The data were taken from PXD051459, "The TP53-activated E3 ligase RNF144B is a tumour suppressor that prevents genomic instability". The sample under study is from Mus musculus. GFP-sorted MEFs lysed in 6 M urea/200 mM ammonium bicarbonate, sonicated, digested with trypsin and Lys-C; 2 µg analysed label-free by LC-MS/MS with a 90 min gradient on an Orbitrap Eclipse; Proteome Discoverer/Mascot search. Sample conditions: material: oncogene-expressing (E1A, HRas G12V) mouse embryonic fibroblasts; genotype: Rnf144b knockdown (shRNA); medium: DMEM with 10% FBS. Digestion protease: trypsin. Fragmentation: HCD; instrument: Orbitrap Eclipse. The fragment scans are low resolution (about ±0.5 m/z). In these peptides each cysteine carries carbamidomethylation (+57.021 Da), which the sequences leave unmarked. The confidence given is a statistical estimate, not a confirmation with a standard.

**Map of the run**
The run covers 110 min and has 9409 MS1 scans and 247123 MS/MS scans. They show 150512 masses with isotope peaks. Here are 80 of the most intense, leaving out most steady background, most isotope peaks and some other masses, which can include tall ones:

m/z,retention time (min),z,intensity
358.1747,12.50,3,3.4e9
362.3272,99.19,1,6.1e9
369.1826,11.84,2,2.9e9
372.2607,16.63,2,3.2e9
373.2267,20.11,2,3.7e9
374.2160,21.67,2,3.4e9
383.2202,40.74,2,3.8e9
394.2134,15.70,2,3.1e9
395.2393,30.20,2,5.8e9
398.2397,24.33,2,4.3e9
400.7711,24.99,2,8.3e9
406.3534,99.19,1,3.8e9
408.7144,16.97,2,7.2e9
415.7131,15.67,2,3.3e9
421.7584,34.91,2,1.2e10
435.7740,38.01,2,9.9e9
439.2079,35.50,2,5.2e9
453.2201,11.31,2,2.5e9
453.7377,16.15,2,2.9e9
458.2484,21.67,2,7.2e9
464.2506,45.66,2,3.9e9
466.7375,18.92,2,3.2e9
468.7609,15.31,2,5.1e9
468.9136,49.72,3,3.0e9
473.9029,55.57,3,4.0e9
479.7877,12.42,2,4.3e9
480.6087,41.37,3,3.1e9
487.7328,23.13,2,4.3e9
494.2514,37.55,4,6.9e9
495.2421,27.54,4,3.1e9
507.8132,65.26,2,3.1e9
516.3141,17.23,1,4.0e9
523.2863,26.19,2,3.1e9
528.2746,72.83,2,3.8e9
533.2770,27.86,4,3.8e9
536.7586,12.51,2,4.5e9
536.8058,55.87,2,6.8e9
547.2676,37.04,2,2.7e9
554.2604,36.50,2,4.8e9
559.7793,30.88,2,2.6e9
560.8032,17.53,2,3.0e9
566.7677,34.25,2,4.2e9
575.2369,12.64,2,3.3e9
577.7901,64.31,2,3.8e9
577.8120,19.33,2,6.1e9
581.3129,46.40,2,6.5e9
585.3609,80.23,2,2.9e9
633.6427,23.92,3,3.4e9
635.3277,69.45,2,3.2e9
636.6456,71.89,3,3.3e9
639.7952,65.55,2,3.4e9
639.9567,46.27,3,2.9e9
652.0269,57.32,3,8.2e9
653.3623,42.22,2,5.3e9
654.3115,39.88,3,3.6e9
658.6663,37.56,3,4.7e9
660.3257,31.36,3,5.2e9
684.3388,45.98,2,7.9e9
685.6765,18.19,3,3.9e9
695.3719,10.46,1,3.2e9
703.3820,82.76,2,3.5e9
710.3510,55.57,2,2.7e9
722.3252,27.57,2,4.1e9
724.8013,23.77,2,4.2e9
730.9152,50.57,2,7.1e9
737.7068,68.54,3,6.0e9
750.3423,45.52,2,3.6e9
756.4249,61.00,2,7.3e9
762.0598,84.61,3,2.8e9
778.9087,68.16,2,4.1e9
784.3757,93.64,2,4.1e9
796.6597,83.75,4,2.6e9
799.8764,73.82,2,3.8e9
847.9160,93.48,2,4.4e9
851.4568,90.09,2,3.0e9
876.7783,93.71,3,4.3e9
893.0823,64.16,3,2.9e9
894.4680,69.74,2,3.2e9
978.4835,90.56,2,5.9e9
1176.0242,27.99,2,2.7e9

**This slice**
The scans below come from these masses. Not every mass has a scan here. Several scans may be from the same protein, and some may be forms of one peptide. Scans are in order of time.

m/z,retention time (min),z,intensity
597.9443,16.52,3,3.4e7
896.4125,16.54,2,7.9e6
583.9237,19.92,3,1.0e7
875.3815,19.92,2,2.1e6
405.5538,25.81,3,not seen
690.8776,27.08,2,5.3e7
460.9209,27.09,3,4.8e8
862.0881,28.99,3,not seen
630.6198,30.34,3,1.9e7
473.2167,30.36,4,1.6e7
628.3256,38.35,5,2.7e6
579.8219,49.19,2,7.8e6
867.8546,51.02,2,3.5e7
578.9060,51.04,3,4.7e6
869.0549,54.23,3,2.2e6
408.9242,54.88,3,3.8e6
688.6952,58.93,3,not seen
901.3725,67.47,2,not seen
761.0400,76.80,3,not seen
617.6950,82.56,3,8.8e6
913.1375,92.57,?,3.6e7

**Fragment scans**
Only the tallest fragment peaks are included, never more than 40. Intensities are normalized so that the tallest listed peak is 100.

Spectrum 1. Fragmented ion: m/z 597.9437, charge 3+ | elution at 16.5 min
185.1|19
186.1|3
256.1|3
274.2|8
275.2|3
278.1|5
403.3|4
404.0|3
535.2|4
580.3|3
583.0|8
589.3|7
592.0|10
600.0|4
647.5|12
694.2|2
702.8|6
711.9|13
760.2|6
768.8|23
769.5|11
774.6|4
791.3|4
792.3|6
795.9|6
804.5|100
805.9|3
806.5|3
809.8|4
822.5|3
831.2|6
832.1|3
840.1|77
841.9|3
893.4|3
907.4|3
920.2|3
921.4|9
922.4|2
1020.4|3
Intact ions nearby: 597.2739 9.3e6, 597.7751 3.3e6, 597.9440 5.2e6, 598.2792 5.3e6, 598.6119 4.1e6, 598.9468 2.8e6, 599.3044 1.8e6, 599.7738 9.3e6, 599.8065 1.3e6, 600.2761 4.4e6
Peak annotations:
ion	m/z
y2	278.1
y4	535.2
y6	806.5
y9²⁺	583.0
y10²⁺	647.5
y11²⁺	711.9
y12²⁺	768.8
y13²⁺	804.5
y14²⁺	840.1
b2	185.1
b3	256.1
p-H2O³⁺	592.0
Call: IAANEETQERDEQMK
Estimated probability: 99%
Protein: a variant or close relative of Nuclear autoantigenic sperm protein (Nasp, Q99MD9)

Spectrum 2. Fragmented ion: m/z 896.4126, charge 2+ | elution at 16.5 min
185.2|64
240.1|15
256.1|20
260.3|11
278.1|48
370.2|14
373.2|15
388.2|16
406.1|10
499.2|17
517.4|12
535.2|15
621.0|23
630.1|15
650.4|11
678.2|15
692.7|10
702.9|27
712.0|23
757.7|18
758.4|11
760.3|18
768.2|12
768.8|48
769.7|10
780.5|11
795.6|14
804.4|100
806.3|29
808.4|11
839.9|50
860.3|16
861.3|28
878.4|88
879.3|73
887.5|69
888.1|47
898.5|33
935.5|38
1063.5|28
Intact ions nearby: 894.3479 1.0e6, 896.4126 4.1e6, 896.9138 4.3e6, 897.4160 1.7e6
The same neutral mass as scan 1, at another charge and at about the same time. The peaks in common include scan 1's b3, y2, y4, y6, y11²⁺, y12²⁺, y13²⁺ and y14²⁺.
Peak annotations:
ion	m/z
y2	278.1
y3	406.1
y4	535.2
y5	650.4
y6	806.3
y7	935.5
y8	1063.5
y11²⁺	712.0
y12²⁺	768.8
y13²⁺	804.4
y14²⁺	839.9
b2	185.2
b3	256.1
b4	370.2
b5	499.2
y3-H2O	388.2
y11-H2O²⁺	702.9
p-H2O²⁺	887.5
Call: IAANEETQERDEQMK
Estimated probability: 99%
Protein: a variant or close relative of Nuclear autoantigenic sperm protein (Nasp, Q99MD9)

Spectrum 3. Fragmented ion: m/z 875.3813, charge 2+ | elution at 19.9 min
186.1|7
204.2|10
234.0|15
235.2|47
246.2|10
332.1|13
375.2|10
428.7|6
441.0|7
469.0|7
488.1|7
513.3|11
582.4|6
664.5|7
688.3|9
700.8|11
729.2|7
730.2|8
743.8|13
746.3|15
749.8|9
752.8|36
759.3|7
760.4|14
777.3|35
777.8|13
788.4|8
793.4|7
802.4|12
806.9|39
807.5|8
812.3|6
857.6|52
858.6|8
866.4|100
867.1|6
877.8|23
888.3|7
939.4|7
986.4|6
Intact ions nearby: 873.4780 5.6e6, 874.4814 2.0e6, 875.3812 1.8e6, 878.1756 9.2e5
Peak annotations:
ion	m/z
y2	246.2
y3	375.2
y7	857.6
y8	986.4
y12²⁺	700.8
y14²⁺	806.9
b2	235.2
b12²⁺	688.3
b13²⁺	752.8
b14²⁺	802.4
b3-H2O	332.1
b7-H2O	746.3
p-H2O²⁺	866.4
y7+i	858.6
Call: HPDEDAVESEEHEVK
Estimated probability: 99%
Protein: Serine/threonine-protein phosphatase 4 regulatory subunit 2 (Ppp4r2, Q0VGB7)

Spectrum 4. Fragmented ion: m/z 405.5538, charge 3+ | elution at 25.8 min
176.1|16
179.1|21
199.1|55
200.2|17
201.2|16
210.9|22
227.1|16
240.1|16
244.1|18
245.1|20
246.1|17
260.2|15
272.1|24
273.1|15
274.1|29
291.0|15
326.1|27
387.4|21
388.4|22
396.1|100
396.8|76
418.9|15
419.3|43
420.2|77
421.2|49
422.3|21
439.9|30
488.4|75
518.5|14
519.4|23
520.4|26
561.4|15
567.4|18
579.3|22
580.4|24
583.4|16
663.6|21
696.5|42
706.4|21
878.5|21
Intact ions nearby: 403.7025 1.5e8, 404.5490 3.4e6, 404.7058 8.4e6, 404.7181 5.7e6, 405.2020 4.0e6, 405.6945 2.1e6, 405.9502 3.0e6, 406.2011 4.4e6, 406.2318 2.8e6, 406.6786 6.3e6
Peak annotations:
ion	m/z
y2	272.1
y5	579.3
y8	878.5
y8²⁺	439.9
y9²⁺	488.4
y9³⁺	326.1
b3	240.1
b8²⁺	387.4
y5-H2O	561.4
b6-H2O²⁺	244.1
Call: APAPPAMHAVPR
Estimated probability: 99%
Protein: F-box and leucine-rich repeat protein 18 (Fbxl18, E9PYR1)

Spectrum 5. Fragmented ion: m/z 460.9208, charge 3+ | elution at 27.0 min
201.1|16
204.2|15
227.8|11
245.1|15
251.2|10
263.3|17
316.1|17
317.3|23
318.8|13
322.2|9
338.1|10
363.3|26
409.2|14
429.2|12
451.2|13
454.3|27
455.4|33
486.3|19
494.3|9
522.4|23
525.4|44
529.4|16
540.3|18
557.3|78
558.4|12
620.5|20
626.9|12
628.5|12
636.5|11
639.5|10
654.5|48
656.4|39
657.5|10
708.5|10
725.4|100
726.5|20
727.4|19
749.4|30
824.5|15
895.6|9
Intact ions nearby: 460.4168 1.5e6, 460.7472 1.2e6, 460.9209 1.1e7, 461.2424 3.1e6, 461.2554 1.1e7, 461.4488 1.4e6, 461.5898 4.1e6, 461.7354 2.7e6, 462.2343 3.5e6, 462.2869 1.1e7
Peak annotations:
ion	m/z
y2	204.2
y3	317.3
y4	454.3
y4²⁺	227.8
y5	525.4
y5²⁺	263.3
y6	654.5
y7	725.4
y7²⁺	363.3
y8	824.5
y9	895.6
y12²⁺	626.9
b4	486.3
b5	557.3
b6	656.4
y6-H2O²⁺	318.8
b5-NH3	540.3
a5	529.4
b5+i	558.4
b6+i	657.5
y7+i	726.5
Call: KLDEAVAEAHLGK
Estimated probability: 99%
Protein: Adenosylhomocysteinase (Ahcy, P50247)

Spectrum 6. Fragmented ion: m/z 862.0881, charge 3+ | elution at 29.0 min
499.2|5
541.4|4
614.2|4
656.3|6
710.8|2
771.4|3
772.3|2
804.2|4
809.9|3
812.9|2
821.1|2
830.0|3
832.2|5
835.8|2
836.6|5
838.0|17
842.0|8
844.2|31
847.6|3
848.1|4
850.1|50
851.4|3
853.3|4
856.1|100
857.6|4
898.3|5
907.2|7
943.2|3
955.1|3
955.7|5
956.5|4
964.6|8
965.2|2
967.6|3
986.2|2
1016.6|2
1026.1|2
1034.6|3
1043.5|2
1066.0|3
Peak annotations: no ion series assigned
Call: no peptide assigned

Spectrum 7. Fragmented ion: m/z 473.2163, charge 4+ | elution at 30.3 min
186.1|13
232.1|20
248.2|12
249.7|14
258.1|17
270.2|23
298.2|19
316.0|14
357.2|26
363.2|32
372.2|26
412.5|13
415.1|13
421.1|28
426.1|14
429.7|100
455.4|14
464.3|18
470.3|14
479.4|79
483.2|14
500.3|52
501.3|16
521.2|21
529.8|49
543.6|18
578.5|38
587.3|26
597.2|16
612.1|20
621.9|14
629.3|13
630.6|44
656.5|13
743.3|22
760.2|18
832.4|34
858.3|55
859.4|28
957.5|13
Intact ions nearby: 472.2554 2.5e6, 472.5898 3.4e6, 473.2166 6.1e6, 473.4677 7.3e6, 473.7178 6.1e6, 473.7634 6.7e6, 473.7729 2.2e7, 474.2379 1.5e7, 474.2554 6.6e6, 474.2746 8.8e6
Peak annotations:
ion	m/z
y2	232.1
y3	363.2
y4	500.3
y5	629.3
y6	743.3
y6²⁺	372.2
y7	858.3
y7²⁺	429.7
y8	957.5
y8²⁺	479.4
y9²⁺	529.8
y10²⁺	587.3
y11²⁺	630.6
y11³⁺	421.1
b3	357.2
b7	832.4
y4-NH3	483.2
y8-H2O²⁺	470.3
y4+i	501.3
y7+i	859.4
Call: KVEWSSDTVDNEHMGR
Estimated probability: 99%
Protein: E3 ubiquitin-protein ligase PPP1R11 (Ppp1r11, A5A4Y9)

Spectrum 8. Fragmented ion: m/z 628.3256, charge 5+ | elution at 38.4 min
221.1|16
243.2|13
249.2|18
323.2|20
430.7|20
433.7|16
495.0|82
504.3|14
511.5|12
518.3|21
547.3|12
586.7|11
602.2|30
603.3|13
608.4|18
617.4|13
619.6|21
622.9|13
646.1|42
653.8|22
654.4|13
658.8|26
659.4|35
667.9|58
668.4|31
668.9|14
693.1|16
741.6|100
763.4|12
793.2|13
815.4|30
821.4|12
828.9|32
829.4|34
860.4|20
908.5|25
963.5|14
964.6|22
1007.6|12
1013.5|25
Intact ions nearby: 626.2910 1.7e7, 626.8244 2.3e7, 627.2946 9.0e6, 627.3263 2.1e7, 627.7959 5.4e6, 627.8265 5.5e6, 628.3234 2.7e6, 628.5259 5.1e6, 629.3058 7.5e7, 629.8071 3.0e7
Peak annotations:
ion	m/z
y7	763.4
y8	860.4
y8²⁺	430.7
y9²⁺	495.0
y14²⁺	741.6
y17³⁺	602.2
b10²⁺	518.3
b12²⁺	617.4
b13²⁺	667.9
b16²⁺	828.9
Call: GRRPTTPAPTPTTPPQPPDPSKPPPGPMQH
Estimated probability: 90%
Protein: E3 ubiquitin-protein ligase PPP1R11 (Ppp1r11, A5A4Y9)

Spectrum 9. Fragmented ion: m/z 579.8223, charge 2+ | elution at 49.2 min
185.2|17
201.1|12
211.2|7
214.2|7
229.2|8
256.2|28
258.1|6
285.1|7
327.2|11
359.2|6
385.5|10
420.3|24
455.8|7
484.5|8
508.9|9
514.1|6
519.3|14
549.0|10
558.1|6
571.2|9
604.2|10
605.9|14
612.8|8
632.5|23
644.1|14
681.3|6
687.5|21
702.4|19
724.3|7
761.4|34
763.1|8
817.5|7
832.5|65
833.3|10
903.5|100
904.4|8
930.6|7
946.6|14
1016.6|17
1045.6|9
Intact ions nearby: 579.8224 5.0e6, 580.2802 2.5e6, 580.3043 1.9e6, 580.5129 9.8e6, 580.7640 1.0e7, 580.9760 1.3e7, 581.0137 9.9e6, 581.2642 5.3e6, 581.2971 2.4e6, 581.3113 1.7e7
Peak annotations:
ion	m/z
y4	420.3
y5	519.3
y6	632.5
y7	761.4
y8	832.5
y9	903.5
y10	1016.6
y10²⁺	508.9
b3	256.2
b4	327.2
p-H2O²⁺	571.2
y8+i	833.3
y9+i	904.4
Call: AAIAAELVSADK
Estimated probability: 99%
Protein: Nuclear autoantigenic sperm protein (Nasp, Q99MD9)

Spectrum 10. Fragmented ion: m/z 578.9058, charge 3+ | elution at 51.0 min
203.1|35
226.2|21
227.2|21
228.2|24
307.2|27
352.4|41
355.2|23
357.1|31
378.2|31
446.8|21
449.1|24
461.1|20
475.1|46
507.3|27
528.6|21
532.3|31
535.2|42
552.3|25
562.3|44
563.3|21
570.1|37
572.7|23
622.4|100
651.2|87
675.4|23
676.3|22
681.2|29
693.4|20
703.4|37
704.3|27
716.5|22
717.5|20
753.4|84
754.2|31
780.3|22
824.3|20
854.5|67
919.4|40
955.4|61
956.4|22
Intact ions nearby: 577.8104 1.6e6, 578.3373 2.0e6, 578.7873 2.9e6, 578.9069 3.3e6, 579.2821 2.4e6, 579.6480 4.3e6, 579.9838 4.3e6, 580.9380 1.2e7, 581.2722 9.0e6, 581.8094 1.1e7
Peak annotations:
ion	m/z
y2	307.2
y3	378.2
y4	507.3
y5	622.4
y6	753.4
y7	854.5
y8	955.4
b2	203.1
b5	552.3
b6	681.2
b7	780.3
y12-H2O²⁺	693.4
y6+i	754.2
y8+i	956.4
Call: AMEGYEVTTMDEACK
Estimated probability: 99%
Protein: Adenosylhomocysteinase (Ahcy, P50247)

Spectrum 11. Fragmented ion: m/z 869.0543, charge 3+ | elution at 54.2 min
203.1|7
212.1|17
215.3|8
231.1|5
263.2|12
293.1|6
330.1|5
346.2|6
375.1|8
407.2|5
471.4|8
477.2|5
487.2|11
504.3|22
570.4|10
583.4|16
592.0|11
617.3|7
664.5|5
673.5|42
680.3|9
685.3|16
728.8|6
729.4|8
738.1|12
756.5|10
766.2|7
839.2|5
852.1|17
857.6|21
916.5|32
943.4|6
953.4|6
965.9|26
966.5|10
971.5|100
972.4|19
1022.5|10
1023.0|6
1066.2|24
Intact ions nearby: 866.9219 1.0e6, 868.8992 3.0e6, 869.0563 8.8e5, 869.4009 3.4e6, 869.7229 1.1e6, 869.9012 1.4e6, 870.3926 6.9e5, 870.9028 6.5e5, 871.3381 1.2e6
Peak annotations:
ion	m/z
y11²⁺	680.3
y12²⁺	738.1
y14²⁺	852.1
y15²⁺	916.5
y16²⁺	965.9
y17²⁺	1022.5
y18²⁺	1066.2
b2	231.1
b3	346.2
y5-NH3	685.3
y12-H2O²⁺	728.8
b17-H2O²⁺	943.4
a2	203.1
y6-NH3 or b7-H2O	756.5
Call: TEDESLVENNDNVDEEAREELR
Estimated probability: 90%
Protein: Nuclear autoantigenic sperm protein (Nasp, Q99MD9)

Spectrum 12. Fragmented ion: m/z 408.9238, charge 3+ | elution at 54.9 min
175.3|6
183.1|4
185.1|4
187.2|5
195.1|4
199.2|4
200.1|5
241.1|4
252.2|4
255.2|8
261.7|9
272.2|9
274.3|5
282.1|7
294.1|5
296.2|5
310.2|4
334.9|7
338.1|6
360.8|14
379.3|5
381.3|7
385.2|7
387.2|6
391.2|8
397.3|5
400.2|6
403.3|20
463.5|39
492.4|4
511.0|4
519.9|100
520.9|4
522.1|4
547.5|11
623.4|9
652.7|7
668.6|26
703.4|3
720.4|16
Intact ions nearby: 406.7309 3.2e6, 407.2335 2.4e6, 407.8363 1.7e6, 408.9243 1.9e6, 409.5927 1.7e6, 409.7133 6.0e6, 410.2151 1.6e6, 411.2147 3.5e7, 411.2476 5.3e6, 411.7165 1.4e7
Peak annotations:
ion	m/z
y1	175.3
y2	274.3
y6	668.6
y6²⁺	334.9
y8²⁺	463.5
y9²⁺	519.9
a2	272.2
p-H2O³⁺	403.3
Call: WLTRPALLVR
Estimated probability: 99%
Protein: L-fucose kinase (Fcsk, Q7TMC8)

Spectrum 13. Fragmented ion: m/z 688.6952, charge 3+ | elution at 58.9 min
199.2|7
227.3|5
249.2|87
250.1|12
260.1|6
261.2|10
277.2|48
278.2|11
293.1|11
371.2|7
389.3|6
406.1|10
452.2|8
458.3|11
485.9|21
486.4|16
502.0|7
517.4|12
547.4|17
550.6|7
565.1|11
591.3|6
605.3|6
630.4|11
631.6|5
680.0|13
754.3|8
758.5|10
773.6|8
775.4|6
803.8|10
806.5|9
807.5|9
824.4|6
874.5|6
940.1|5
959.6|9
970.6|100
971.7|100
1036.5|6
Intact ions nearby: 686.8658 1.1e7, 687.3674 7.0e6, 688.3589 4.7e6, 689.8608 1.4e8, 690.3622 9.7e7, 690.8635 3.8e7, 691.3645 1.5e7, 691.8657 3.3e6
Peak annotations:
ion	m/z
y4	458.3
y10²⁺	547.4
y14²⁺	773.6
y15³⁺	565.1
y16²⁺	940.1
b4²⁺	260.1
b8	971.7
b8²⁺	486.4
b13²⁺	754.3
b14²⁺	803.8
b17²⁺	959.6
Call: GQWFHISDTHVQAVPITK
Estimated probability: 65%
Could also be: VVAKWSSNGYFYSGKITR as its M+1 isotope (15%)
Protein: Ubiquitin carboxyl-terminal hydrolase 16 (Usp16, Q99LG0), if the peptide is right

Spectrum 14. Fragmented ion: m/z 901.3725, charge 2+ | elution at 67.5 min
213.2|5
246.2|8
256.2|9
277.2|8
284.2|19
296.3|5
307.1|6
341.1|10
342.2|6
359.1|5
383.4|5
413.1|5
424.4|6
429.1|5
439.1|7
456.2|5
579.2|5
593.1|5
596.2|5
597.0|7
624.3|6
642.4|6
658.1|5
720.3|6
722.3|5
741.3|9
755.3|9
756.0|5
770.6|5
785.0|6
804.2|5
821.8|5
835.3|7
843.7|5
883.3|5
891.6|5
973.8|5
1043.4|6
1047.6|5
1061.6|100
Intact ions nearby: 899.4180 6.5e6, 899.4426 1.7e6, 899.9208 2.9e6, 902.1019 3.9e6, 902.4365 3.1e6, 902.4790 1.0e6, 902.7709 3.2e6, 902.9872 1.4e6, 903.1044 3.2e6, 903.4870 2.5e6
Peak annotations:
ion	m/z
y2	307.1
y5	720.3
y6	835.3
y8	1061.6
y11²⁺	722.3
b3	359.1
b4	456.2
b6	741.3
y8-H2O	1043.4
b3-H2O	341.1
b4-NH3	439.1
b5-H2O	624.3
Call: EDNPWVPEDSYYCK
Estimated probability: 99%
Protein: Mediator of RNA polymerase II transcription subunit 23 (Med23, Q80YQ2)

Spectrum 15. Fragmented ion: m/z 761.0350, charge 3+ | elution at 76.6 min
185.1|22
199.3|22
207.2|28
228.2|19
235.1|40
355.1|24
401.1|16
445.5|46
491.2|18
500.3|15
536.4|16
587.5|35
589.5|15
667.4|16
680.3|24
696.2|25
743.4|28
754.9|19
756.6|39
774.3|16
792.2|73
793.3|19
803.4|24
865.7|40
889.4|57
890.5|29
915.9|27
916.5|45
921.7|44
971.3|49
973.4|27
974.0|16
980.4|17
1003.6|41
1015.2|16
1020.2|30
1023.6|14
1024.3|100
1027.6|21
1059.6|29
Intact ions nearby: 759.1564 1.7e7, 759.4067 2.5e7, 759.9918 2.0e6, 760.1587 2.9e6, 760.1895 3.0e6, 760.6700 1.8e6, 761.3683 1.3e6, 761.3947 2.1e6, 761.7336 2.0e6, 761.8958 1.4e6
Peak annotations:
ion	m/z
y5	587.5
y7	803.4
y8	916.5
y13²⁺	756.6
y14²⁺	792.2
y15²⁺	865.7
y16²⁺	915.9
y17²⁺	973.4
y18²⁺	1024.3
y19²⁺	1059.6
b2	235.1
y9-NH3	1027.6
y18-H2O²⁺	1015.2
b18-H2O²⁺	980.4
a2	207.2
Call: YATDTFAGLCHQLTN(+0.98)ALVER
Estimated probability: 85%
Protein: COP9 signalosome complex subunit 3 (Cops3, O88543)

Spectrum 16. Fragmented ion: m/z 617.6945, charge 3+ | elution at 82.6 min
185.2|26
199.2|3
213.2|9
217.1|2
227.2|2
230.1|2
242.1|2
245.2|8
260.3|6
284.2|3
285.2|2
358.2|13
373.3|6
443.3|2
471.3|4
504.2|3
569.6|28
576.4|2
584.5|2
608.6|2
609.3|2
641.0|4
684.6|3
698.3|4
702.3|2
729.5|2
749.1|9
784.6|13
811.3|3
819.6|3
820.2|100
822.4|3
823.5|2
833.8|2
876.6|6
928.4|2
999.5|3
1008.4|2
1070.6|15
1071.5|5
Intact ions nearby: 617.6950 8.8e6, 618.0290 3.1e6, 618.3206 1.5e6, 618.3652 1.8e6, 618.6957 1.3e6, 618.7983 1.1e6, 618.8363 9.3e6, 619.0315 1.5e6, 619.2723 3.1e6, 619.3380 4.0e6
Peak annotations:
ion	m/z
y5	569.6
y6	684.6
y11²⁺	641.0
y13²⁺	749.1
y14²⁺	784.6
y15²⁺	820.2
y16²⁺	876.6
b2	213.2
b3	284.2
b9²⁺	471.3
y15-H2O²⁺	811.3
a2	185.2
Call: VIAATN(+0.98)RVDILDPALLR
Estimated probability: 90%
Protein: 26S proteasome regulatory subunit 6A (Psmc3, O88685)

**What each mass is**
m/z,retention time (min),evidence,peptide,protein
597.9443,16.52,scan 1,IAANEETQERDEQMK,a variant or close relative of Nasp
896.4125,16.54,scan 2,IAANEETQERDEQMK,a variant or close relative of Nasp
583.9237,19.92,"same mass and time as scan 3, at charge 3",HPDEDAVESEEHEVK,Ppp4r2
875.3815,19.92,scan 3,HPDEDAVESEEHEVK,Ppp4r2
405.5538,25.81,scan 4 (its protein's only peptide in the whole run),APAPPAMHAVPR,Fbxl18 (rests on one peptide)
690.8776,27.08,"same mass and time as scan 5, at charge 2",KLDEAVAEAHLGK,Ahcy
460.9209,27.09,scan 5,KLDEAVAEAHLGK,Ahcy
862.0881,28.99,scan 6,no label,-
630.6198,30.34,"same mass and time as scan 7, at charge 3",KVEWSSDTVDNEHMGR,Ppp1r11
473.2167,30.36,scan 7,KVEWSSDTVDNEHMGR,Ppp1r11
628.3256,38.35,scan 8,GRRPTTPAPTPTTPPQPPDPSKPPPGPMQH,Ppp1r11
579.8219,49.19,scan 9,AAIAAELVSADK,Nasp
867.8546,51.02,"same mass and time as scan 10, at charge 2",AMEGYEVTTMDEACK,Ahcy
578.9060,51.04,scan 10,AMEGYEVTTMDEACK,Ahcy
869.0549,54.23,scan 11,TEDESLVENNDNVDEEAREELR,Nasp
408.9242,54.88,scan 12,WLTRPALLVR,Fcsk
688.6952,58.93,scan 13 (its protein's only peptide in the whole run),GQWFHISDTHVQAVPITK (uncertain),"Usp16, if the peptide is right (rests on one peptide)"
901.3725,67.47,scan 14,EDNPWVPEDSYYCK,Med23
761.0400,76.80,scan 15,YATDTFAGLCHQLTN(+0.98)ALVER,Cops3
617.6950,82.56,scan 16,VIAATN(+0.98)RVDILDPALLR,Psmc3
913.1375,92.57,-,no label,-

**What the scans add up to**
- Scans 1, 2, 9 and 11: 3 peptides of Nuclear autoantigenic sperm protein (Nasp, Q99MD9) or of its close relatives.
- Scans 5 and 10: 2 peptides of Adenosylhomocysteinase (Ahcy, P50247). These scans cover residues 253-267 and 389-401 of its 432 residues.
- Scans 7 and 8: 2 peptides of E3 ubiquitin-protein ligase PPP1R11 (Ppp1r11, A5A4Y9). These scans cover residues 45-60 and 102-131 of its 131 residues.